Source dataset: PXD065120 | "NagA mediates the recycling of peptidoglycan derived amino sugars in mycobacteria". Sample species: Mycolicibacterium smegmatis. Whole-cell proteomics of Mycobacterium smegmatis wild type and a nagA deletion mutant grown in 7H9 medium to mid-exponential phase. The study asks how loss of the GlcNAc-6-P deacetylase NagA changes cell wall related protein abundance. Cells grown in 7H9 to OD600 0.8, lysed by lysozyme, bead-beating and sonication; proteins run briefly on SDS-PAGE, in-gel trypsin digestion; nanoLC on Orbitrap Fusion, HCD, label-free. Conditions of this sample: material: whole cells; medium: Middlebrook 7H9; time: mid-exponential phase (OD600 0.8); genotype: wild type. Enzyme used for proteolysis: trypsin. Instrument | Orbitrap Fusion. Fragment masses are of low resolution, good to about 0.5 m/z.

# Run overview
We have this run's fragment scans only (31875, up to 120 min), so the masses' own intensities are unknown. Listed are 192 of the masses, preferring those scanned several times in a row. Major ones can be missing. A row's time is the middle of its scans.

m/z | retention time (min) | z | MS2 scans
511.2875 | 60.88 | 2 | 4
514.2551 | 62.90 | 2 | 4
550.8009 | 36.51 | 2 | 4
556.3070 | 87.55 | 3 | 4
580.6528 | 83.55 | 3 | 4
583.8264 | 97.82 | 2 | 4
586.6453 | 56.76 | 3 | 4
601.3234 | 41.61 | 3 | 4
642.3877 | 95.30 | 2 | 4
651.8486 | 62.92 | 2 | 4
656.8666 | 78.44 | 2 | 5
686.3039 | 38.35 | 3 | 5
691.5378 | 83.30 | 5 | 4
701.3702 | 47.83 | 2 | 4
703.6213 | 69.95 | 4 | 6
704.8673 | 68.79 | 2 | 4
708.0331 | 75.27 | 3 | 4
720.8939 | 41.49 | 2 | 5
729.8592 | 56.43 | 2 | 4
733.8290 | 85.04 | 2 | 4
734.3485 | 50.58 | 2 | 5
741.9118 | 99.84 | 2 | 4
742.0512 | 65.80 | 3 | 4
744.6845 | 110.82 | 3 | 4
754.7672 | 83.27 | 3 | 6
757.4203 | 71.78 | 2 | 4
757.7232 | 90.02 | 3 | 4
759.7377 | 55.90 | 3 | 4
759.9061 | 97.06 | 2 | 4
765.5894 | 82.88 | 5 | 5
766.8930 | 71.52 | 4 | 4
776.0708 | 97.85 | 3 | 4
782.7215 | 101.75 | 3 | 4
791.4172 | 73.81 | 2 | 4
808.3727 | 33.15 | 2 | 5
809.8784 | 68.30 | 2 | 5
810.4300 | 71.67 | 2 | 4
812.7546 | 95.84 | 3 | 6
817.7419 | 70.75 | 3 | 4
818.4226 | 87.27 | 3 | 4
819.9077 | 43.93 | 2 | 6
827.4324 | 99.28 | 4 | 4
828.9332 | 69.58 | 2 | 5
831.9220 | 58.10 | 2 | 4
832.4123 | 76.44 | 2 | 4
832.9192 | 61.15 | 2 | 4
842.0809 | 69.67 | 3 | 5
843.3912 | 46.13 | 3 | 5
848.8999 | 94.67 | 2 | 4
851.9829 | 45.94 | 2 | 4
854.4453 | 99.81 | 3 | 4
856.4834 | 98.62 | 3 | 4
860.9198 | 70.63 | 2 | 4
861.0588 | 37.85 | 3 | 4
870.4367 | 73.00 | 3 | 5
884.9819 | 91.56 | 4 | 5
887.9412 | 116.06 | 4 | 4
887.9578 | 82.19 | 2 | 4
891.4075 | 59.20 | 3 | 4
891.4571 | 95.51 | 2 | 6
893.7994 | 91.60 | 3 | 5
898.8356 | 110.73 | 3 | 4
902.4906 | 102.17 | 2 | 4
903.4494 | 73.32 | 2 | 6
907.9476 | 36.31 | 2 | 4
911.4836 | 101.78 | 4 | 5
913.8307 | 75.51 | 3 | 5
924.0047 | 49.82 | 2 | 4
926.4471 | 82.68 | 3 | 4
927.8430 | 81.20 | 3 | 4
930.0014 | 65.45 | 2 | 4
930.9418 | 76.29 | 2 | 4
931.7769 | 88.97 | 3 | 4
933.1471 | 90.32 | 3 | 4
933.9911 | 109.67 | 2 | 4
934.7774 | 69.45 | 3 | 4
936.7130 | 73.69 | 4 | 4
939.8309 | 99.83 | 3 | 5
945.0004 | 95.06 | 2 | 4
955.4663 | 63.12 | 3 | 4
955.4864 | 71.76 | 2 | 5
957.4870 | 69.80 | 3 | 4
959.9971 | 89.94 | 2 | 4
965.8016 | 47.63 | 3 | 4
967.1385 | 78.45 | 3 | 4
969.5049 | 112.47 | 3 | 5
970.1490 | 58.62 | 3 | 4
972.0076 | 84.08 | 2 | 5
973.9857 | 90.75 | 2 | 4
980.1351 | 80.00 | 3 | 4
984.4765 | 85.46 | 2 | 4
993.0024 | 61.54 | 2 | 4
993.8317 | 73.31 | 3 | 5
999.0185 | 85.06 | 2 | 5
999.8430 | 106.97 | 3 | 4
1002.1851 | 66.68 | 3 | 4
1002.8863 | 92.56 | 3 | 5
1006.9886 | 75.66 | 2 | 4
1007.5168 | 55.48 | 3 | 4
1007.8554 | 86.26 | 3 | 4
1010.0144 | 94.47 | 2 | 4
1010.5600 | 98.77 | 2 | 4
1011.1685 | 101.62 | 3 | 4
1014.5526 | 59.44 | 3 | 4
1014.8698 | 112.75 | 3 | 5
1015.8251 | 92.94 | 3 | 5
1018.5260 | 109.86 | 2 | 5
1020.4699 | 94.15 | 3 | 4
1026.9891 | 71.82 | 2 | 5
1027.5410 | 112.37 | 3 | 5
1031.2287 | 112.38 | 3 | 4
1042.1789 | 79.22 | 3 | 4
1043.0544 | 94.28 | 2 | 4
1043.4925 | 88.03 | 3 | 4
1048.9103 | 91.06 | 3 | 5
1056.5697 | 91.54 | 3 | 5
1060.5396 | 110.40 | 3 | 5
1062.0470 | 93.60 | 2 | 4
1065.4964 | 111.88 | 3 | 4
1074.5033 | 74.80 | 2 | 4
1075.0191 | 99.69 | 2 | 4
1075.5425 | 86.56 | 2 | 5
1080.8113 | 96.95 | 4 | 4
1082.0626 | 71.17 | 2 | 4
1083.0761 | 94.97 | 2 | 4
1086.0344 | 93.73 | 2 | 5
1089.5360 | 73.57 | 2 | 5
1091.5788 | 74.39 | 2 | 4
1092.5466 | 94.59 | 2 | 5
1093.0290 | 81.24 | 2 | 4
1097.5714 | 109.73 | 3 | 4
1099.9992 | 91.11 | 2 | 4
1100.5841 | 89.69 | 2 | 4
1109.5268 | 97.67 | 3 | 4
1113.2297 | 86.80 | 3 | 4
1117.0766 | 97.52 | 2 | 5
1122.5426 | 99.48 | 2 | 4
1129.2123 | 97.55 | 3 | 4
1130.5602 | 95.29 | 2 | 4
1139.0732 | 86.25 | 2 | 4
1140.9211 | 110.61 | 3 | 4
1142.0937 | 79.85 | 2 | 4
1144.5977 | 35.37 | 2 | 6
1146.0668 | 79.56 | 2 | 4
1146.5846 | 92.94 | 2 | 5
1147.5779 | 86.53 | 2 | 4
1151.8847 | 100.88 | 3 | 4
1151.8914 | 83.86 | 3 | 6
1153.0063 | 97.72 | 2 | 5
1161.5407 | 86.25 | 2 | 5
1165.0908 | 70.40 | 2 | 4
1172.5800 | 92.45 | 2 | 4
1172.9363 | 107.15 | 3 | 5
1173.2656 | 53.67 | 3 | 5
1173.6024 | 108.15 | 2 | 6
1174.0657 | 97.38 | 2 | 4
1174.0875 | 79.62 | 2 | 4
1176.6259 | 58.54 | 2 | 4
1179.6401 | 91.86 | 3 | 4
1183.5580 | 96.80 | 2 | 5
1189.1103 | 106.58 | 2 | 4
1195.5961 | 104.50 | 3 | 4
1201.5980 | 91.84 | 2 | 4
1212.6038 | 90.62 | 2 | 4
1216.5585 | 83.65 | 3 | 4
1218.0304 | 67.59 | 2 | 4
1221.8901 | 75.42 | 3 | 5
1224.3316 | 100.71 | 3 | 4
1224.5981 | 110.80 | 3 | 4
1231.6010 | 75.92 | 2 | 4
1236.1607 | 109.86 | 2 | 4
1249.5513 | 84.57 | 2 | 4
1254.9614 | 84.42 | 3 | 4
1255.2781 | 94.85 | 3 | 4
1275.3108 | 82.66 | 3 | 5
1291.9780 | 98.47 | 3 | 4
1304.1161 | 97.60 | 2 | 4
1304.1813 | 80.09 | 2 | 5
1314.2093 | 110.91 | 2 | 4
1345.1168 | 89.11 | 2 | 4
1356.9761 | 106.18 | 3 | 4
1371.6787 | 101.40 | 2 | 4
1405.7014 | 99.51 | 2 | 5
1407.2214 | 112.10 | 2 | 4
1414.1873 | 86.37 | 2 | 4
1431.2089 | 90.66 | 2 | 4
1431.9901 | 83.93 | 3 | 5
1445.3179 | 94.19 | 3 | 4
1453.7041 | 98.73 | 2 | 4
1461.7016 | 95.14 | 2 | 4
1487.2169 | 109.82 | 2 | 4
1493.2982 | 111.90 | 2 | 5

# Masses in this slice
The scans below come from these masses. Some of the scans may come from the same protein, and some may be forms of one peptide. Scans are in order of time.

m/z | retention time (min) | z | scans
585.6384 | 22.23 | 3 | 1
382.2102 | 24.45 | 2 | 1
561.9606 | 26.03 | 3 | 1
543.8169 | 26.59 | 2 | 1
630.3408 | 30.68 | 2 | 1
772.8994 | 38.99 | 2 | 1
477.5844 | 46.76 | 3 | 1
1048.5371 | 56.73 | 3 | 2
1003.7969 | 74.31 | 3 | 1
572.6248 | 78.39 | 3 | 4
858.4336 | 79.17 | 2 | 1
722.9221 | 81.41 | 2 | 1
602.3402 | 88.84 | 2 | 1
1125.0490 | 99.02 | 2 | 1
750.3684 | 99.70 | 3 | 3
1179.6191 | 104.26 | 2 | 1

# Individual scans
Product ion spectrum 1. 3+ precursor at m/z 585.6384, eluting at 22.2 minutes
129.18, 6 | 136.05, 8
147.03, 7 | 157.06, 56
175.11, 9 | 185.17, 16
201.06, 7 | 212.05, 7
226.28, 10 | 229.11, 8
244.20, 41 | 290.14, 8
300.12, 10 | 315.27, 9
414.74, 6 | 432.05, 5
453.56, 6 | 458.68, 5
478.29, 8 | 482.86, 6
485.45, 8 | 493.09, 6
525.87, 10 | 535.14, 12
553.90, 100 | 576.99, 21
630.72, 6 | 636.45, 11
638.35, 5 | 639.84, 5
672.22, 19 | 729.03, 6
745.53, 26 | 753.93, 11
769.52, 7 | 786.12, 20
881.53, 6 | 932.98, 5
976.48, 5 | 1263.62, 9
Fragment assignments: 147.03 y1, 244.20 y2, 315.27 y3, 478.29 y4, 745.53 y7, 636.45 y12^2, 672.22 y13^2, 729.03 y14^2, 786.12 y15^2, 185.17 b2, 129.18 y1-H2O, 226.28 y2-H2O, 157.06 a2, 553.90 b11^2 or y11-H2O^2, 136.05 Imm-Y
Rank 1: AINNAM[+15.9949]GGHKPAVYAPK
Confidence: 0.99
Alternatives: none
Protein: 3-oxoacyl-[acyl-carrier-protein] synthase 2 (MSMEG_4328, A0R0B5)

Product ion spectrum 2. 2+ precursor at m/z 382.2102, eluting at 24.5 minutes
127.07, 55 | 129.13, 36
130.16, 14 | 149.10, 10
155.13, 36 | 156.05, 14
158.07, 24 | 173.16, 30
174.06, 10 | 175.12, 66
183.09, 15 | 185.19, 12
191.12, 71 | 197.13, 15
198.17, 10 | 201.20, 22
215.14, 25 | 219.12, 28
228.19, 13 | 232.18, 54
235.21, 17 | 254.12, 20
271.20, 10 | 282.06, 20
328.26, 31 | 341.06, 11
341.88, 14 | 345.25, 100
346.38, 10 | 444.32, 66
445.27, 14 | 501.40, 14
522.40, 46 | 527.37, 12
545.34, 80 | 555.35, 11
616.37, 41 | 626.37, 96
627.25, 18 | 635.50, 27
Fragment assignments: 175.12 y1, 232.18 y2, 345.25 y3, 444.32 y4, 545.34 y5, 616.37 y6, 219.12 b2, 215.14 y2-NH3, 527.37 y5-H2O, 191.12 a2, 445.27 y4 iso1
Rank 1: M[+15.9949]ATVLGR
Confidence: 0.99
Alternatives: none
Protein: 3-oxoacyl-[acyl-carrier-protein] synthase 2 (MSMEG_4328, A0R0B5)

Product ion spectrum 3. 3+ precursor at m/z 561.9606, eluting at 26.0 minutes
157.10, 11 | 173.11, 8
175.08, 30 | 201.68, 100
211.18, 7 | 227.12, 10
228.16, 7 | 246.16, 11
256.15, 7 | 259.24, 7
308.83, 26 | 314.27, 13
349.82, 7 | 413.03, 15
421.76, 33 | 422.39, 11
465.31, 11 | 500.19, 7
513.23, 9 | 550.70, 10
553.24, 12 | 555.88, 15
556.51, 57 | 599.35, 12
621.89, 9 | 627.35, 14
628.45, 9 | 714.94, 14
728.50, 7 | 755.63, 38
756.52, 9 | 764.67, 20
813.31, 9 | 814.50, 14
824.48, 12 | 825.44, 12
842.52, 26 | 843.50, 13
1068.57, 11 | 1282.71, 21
Fragment assignments: 175.08 y1, 201.68 y3^2, 259.24 y4^2, 308.83 y5^2, 465.31 y8^2, 621.89 y12^2, 714.94 y13^2, 764.67 y14^2, 256.15 b2, 513.23 b4, 627.35 b5, 349.82 b6^2, 1068.57 b10, 1282.71 b12, 755.63 b14^2, 500.19 y4-NH3, 599.35 y5-NH3, 728.50 y6-NH3, 314.27 y2-NH3 or b5^2, 413.03 y7-H2O^2 or b8-H2O^2, 421.76 y7^2 or b8^2, 824.48 b8-H2O or y7-H2O, 825.44 y7-NH3 or b8-NH3, 842.52 y7 or b8
Rank 1: RVWANAGSPEVDARR
Confidence: 0.99
Alternatives: none
Protein: 3-oxoacyl-[acyl-carrier-protein] synthase 2 (MSMEG_4328, A0R0B5)

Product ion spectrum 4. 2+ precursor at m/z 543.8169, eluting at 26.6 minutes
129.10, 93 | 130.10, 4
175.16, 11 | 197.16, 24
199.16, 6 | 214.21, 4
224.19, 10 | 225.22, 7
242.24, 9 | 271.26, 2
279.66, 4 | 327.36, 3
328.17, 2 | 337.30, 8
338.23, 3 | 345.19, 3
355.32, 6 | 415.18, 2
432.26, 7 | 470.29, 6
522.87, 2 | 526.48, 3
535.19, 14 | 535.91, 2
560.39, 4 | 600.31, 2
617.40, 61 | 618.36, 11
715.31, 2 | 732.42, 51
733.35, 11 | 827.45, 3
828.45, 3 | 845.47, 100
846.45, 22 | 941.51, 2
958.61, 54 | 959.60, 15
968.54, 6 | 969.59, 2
Fragment assignments: 175.16 y1, 345.19 y3, 432.26 y4, 560.39 y5, 617.40 y6, 732.42 y7, 845.47 y8, 958.61 y9, 242.24 b2, 355.32 b3, 470.29 b4, 271.26 y2-NH3, 415.18 y4-NH3, 600.31 y6-NH3, 715.31 y7-NH3, 827.45 y8-H2O, 941.51 y9-NH3, 224.19 b2-H2O, 337.30 b3-H2O, 214.21 a2, 535.19 precursor-H2O^2, 618.36 y6 iso1, 733.35 y7 iso1, 846.45 y8 iso1, 959.60 y9 iso1
Rank 1: KLLDGQSGIR
Confidence: 0.99
Alternatives: none
Protein: 3-oxoacyl-[acyl-carrier-protein] synthase 2 (MSMEG_4328, A0R0B5)

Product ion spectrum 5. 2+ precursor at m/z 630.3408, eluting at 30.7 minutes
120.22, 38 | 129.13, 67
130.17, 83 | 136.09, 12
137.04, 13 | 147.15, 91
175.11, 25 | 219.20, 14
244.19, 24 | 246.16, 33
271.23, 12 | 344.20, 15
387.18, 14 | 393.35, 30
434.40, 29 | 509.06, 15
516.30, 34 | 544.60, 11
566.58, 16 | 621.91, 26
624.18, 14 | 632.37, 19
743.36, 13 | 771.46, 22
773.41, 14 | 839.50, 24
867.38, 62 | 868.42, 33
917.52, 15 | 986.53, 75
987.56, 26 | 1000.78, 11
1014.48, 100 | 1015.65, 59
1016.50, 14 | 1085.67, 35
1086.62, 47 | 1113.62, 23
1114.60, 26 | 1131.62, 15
Fragment assignments: 147.15 y1, 246.16 y2, 393.35 y3, 632.37 y6, 917.52 y8, 509.06 y9^2, 1131.62 y10, 566.58 y10^2, 129.13 b2, 244.19 b3, 867.38 b9, 434.40 b9^2, 1014.48 b10, 1113.62 b11, 771.46 y7-NH3, 1114.60 y10-NH3, 839.50 a9, 120.22 Imm-F, 868.42 b9 iso1, 1015.65 b10 iso1
Rank 1: GADVERPAAFVK
Confidence: 0.99
Alternatives: none
Protein: Transcriptional regulator, XRE family (MSMEI_6103, I7GG98)

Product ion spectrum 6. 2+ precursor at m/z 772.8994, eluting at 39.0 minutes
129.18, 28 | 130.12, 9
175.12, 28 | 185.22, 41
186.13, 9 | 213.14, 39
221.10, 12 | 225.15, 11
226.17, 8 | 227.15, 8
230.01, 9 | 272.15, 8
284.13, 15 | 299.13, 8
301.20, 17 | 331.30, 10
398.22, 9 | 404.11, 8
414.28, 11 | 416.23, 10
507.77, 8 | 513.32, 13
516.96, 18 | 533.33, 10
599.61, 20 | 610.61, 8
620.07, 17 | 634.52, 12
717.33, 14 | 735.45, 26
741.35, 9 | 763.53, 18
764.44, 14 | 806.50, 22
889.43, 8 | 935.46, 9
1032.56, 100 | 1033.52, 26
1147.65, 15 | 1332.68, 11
Fragment assignments: 175.12 y1, 533.33 y5, 634.52 y6, 735.45 y7, 806.50 y8, 404.11 y8^2, 935.46 y9, 1032.56 y10, 516.96 y10^2, 1147.65 y11, 1332.68 y13, 213.14 b2, 284.13 b3, 398.22 b4, 513.32 b5, 717.33 y7-H2O, 507.77 y10-H2O^2, 185.22 a2, 1033.52 y10 iso1
Rank 1: VLANDPEATTSSALR
Confidence: 0.99
Alternatives: none
Protein: Holliday junction branch migration complex subunit RuvA (ruvA, A0QWH5)

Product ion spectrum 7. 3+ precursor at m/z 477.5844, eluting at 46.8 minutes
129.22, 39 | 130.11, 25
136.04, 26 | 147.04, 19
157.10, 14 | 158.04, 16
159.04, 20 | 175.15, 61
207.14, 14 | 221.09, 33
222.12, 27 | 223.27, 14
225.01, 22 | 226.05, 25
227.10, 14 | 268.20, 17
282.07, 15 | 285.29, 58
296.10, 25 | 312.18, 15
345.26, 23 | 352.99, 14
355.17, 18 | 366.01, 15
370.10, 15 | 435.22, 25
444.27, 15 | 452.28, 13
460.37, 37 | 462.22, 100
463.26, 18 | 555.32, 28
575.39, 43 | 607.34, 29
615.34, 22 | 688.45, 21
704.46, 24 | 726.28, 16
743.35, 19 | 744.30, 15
Fragment assignments: 175.15 y1, 462.22 y4, 575.39 y5, 688.45 y6, 452.28 b4, 615.34 b5, 743.35 b6, 157.10 y1-H2O, 444.27 y4-H2O, 158.04 a2 or y1-NH3, 435.22 b4-NH3 or y11^3, 136.04 Imm-Y, 463.26 y4 iso1
Rank 1: QGHEYQLLSSLR
Confidence: 0.99
Alternatives: none
Protein: Transcriptional regulator, XRE family (MSMEI_6103, I7GG98)

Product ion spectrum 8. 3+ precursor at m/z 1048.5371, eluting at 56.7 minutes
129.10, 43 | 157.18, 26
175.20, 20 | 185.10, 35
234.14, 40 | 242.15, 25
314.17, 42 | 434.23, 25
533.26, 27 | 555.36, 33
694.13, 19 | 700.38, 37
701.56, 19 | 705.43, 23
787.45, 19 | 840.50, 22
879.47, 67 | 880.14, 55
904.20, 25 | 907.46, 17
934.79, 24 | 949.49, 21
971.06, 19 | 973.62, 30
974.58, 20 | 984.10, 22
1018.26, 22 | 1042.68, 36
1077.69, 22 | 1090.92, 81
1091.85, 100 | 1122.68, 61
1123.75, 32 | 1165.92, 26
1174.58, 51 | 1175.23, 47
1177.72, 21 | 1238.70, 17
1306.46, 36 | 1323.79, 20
Fragment assignments: 234.14 y2, 434.23 y4, 533.26 y5, 705.43 y7, 1177.72 y12, 1018.26 y20^2, 1174.58 y23^2, 1238.70 y24^2, 1323.79 y26^2, 185.10 b2, 314.17 b3, 555.36 b6, 787.45 b15^2, 880.14 b17^2, 984.10 b19^2, 1306.46 b26^2, 971.06 b29^3, 129.10 y1-H2O, 157.18 a2, 904.20 y18^2 or b27^3, 1042.68 precursor-H2O^3
Rank 1: AIELAGLKPTDIDHVNAHATGTNVGDVAESK
Confidence: 0.99
Alternatives: none
Protein: 3-oxoacyl-[acyl-carrier-protein] synthase 2 (MSMEG_4328, A0R0B5)

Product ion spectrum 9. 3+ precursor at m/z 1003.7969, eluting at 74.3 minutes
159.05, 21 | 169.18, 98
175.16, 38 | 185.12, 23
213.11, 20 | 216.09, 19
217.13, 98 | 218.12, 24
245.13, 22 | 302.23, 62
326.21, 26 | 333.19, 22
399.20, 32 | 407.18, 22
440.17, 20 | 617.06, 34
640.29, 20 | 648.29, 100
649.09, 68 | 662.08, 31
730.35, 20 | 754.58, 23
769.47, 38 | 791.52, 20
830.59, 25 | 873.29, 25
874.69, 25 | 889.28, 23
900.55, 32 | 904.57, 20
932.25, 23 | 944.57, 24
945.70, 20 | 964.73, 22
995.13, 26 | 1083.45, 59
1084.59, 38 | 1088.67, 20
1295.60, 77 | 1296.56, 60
Fragment assignments: 175.16 y1, 407.18 y3, 769.47 y7, 1083.45 y10, 1295.60 y12, 648.29 y12^2, 754.58 y14^2, 964.73 y18^2, 245.13 b2, 302.23 b3, 830.59 y16-H2O^2, 730.35 b8-NH3, 791.52 b16-H2O^2, 217.13 a2, 1084.59 y10 iso1, 1296.56 y12 iso1
Rank 1: LMGASVTSDGYHIVAPDPN[+0.9840]GEQAGYAMTR
Confidence: 0.85
Alternatives: none
Protein: 3-oxoacyl-[acyl-carrier-protein] synthase 2 (MSMEG_4328, A0R0B5)

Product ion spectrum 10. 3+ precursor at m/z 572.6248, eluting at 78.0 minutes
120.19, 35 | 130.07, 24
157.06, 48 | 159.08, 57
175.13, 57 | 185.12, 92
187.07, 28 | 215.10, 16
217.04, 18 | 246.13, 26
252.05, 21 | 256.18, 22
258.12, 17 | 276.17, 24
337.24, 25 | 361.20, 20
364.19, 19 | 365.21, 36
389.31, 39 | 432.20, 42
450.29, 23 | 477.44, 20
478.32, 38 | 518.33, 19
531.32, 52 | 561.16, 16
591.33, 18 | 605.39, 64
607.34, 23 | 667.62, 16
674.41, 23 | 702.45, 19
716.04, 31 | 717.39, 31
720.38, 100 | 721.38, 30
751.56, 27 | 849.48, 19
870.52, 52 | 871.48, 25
Fragment assignments: 175.13 y1, 276.17 y2, 389.31 y3, 518.33 y4, 605.39 y5, 365.21 b4, 478.32 b5, 591.33 b6, 849.48 b8, 157.06 y1-H2O, 258.12 y2-H2O, 337.24 a4, 450.29 a5, 702.45 b7-H2O or y6-H2O, 720.38 y6 or b7, 120.19 Imm-F
Rank 1: IGGHLLEEFDSELTR
Confidence: 0.99
Alternatives: none
Protein: 3-oxoacyl-[acyl-carrier-protein] synthase 2 (MSMEG_4328, A0R0B5)

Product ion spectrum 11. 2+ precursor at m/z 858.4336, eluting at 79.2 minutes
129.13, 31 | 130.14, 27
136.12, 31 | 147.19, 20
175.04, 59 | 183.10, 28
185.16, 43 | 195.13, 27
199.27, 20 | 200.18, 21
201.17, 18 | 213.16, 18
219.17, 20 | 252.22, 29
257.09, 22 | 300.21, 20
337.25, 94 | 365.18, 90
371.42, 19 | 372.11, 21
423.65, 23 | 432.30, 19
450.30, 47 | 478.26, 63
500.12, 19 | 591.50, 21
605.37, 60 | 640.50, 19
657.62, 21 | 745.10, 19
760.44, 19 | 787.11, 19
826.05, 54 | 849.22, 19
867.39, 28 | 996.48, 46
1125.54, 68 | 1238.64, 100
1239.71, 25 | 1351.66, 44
Same neutral mass as scan 10, in a different charge state. Recurring here: scan 10's b4, b5, b6, y1 and y5.
Fragment assignments: 175.04 y1, 605.37 y5, 867.39 y7, 996.48 y8, 1125.54 y9, 1238.64 y10, 1351.66 y11, 745.10 y12^2, 365.18 b4, 478.26 b5, 591.50 b6, 200.18 a3, 337.25 a4, 450.30 a5, 849.22 precursor-H2O^2, 1239.71 y10 iso1
Rank 1: IGGHLLEEFDSELTR
Confidence: 0.99
Alternatives: none
Protein: 3-oxoacyl-[acyl-carrier-protein] synthase 2 (MSMEG_4328, A0R0B5)

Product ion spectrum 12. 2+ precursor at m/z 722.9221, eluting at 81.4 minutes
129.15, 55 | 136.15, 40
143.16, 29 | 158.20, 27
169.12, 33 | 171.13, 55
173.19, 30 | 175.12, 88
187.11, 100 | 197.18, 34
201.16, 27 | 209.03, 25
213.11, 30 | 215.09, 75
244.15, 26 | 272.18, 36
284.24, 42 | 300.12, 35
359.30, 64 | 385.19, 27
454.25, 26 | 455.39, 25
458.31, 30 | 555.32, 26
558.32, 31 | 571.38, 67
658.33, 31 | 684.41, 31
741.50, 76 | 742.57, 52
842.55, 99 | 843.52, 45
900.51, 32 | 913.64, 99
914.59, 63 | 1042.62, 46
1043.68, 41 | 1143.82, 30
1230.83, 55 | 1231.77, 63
Fragment assignments: 175.12 y1, 359.30 y3, 458.31 y4, 571.38 y5, 684.41 y6, 741.50 y7, 842.55 y8, 913.64 y9, 1042.62 y10, 1143.82 y11, 1230.83 y12, 215.09 b2, 158.20 y1-NH3, 197.18 b2-H2O, 284.24 b3-H2O, 385.19 b4-H2O, 187.11 a2, 843.52 y8 iso1, 914.59 y9 iso1
Rank 1: LTSTEATGILVALR
Confidence: 0.99
Alternatives: none
Protein: Transcriptional regulator-like protein (MSMEI_3798, I7GAS5)

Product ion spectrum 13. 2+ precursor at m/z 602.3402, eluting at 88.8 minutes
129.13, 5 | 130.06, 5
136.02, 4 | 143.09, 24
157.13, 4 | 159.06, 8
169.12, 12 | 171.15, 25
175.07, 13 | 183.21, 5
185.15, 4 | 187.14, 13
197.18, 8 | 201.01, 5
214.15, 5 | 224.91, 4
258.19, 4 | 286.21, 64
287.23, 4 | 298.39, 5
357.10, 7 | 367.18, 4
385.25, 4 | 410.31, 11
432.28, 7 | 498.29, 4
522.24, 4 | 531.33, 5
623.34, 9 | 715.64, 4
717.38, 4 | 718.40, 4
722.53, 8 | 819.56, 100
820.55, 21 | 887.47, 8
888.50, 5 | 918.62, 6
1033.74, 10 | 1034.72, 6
Fragment assignments: 175.07 y1, 522.24 y4, 623.34 y5, 722.53 y6, 819.56 y7, 410.31 y7^2, 918.62 y8, 1033.74 y9, 171.15 b2, 286.21 b3, 385.25 b4, 157.13 y1-H2O, 367.18 b4-H2O, 143.09 a2, 258.19 a3, 820.55 y7 iso1, 1034.72 y9 iso1
Rank 1: GLDVPVTSLFR
Confidence: 0.99
Alternatives: none
Protein: Transcriptional regulator, XRE family (MSMEI_6103, I7GG98)

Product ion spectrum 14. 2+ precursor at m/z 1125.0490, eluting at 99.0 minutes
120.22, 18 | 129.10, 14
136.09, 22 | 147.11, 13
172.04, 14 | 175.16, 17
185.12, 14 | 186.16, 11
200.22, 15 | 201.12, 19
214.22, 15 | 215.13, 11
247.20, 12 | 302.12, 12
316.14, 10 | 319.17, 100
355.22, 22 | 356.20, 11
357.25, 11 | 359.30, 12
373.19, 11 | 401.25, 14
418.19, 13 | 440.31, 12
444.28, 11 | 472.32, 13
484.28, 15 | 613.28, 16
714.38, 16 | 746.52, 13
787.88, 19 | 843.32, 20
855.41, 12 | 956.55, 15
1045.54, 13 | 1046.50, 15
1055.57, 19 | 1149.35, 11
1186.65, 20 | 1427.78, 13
Fragment assignments: 147.11 y1, 355.22 y3, 484.28 y4, 613.28 y5, 714.38 y6, 843.32 y7, 956.55 y8, 1055.57 y9, 1186.65 y10, 1427.78 y13, 172.04 b2, 319.17 b3, 418.19 b4, 129.10 y1-H2O, 200.22 y2-H2O, 201.12 y2-NH3, 302.12 b3-NH3, 401.25 b4-NH3, 1045.54 b11-H2O, 1046.50 b11-NH3, 120.22 Imm-F
Rank 1: NGFVFGEAGALMVIETEEHAK
Confidence: 0.99
Alternatives: none
Protein: 3-oxoacyl-[acyl-carrier-protein] synthase 2 (MSMEG_4328, A0R0B5)

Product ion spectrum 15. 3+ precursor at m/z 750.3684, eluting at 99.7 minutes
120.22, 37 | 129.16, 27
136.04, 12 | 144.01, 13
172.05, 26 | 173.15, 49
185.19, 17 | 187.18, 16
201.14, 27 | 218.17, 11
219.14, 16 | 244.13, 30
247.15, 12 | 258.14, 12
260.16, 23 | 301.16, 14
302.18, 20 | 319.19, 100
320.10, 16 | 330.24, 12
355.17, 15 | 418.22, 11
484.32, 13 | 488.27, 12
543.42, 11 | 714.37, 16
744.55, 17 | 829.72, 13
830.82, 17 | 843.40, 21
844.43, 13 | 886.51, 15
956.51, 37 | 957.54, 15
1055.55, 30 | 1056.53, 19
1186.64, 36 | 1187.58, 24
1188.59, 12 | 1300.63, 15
Same neutral mass as scan 14, in a different charge state. Recurring here: that scan's b4, y3, y4, y6, y7, y8, y9 and y10.
Fragment assignments: 218.17 y2, 355.17 y3, 484.32 y4, 714.37 y6, 843.40 y7, 956.51 y8, 1055.55 y9, 1186.64 y10, 543.42 y15^3, 172.05 b2, 319.19 b3, 418.22 b4, 129.16 y1-H2O, 201.14 y2-NH3, 301.16 b3-H2O, 302.18 b3-NH3, 144.01 a2, 744.55 precursor-H2O^3, 120.22 Imm-F, 844.43 y7 iso1, 957.54 y8 iso1, 1056.53 y9 iso1, 1187.58 y10 iso1
Rank 1: NGFVFGEAGALMVIETEEHAK
Confidence: 0.99
Alternatives: none
Protein: 3-oxoacyl-[acyl-carrier-protein] synthase 2 (MSMEG_4328, A0R0B5)

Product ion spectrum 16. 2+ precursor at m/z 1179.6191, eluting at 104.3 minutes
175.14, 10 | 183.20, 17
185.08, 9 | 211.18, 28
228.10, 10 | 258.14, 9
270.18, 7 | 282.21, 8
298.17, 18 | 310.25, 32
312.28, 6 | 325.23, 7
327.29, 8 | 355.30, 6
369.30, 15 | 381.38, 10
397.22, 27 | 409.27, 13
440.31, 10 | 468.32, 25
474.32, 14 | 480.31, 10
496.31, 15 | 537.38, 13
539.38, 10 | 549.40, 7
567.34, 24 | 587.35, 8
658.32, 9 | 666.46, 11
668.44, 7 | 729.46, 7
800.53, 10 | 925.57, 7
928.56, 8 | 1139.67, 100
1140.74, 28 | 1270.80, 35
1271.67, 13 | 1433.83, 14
Fragment assignments: 175.14 y1, 474.32 y4, 587.35 y5, 658.32 y6, 729.46 y7, 800.53 y8, 928.56 y10, 1139.67 y12, 1270.80 y13, 1433.83 y14, 258.14 b3, 355.30 b4, 468.32 b5, 567.34 b6, 666.46 b7, 925.57 b9, 549.40 b6-H2O, 327.29 a4, 440.31 a5, 539.38 a6, 1140.74 y12 iso1, 1271.67 y13 iso1
Rank 1: AVSPLVVQMYMPNGAAAAIGLER
Confidence: 0.99
Alternatives: none
Protein: 3-oxoacyl-[acyl-carrier-protein] synthase 2 (MSMEG_4328, A0R0B5)

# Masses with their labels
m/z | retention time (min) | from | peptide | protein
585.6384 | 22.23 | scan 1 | AINNAM[+15.9949]GGHKPAVYAPK | 3-oxoacyl-[acyl-carrier-protein] synthase 2 (A0R0B5)
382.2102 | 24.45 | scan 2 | M[+15.9949]ATVLGR | 3-oxoacyl-[acyl-carrier-protein] synthase 2 (A0R0B5)
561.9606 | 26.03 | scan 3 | RVWANAGSPEVDARR | 3-oxoacyl-[acyl-carrier-protein] synthase 2 (A0R0B5)
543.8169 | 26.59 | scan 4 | KLLDGQSGIR | 3-oxoacyl-[acyl-carrier-protein] synthase 2 (A0R0B5)
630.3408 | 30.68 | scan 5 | GADVERPAAFVK | Transcriptional regulator, XRE family (I7GG98)
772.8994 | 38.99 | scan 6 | VLANDPEATTSSALR | ruvA
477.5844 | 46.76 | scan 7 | QGHEYQLLSSLR | Transcriptional regulator, XRE family (I7GG98)
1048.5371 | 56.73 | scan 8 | AIELAGLKPTDIDHVNAHATGTNVGDVAESK | 3-oxoacyl-[acyl-carrier-protein] synthase 2 (A0R0B5)
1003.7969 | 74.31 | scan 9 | LMGASVTSDGYHIVAPDPN[+0.9840]GEQAGYAMTR | 3-oxoacyl-[acyl-carrier-protein] synthase 2 (A0R0B5)
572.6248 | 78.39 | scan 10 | IGGHLLEEFDSELTR | 3-oxoacyl-[acyl-carrier-protein] synthase 2 (A0R0B5)
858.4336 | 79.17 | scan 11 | IGGHLLEEFDSELTR | 3-oxoacyl-[acyl-carrier-protein] synthase 2 (A0R0B5)
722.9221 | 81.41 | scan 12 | LTSTEATGILVALR | Transcriptional regulator-like protein (I7GAS5)
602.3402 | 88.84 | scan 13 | GLDVPVTSLFR | Transcriptional regulator, XRE family (I7GG98)
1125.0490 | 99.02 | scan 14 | NGFVFGEAGALMVIETEEHAK | 3-oxoacyl-[acyl-carrier-protein] synthase 2 (A0R0B5)
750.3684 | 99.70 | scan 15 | NGFVFGEAGALMVIETEEHAK | 3-oxoacyl-[acyl-carrier-protein] synthase 2 (A0R0B5)
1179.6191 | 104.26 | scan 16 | AVSPLVVQMYMPNGAAAAIGLER | 3-oxoacyl-[acyl-carrier-protein] synthase 2 (A0R0B5)

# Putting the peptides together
- Scans 1, 2, 3, 4, 8, 9, 10, 11, 14, 15 and 16: 9 peptides of 3-oxoacyl-[acyl-carrier-protein] synthase 2 (MSMEG_4328, A0R0B5). These scans cover residues 34-43, 59-73, 85-106, 135-157, 235-255 and 265-341 of its 417 residues.
- Scans 5, 7 and 13: 3 peptides of Transcriptional regulator, XRE family (MSMEI_6103, I7GG98). These scans cover residues 83-105 and 119-130 of its 216 residues.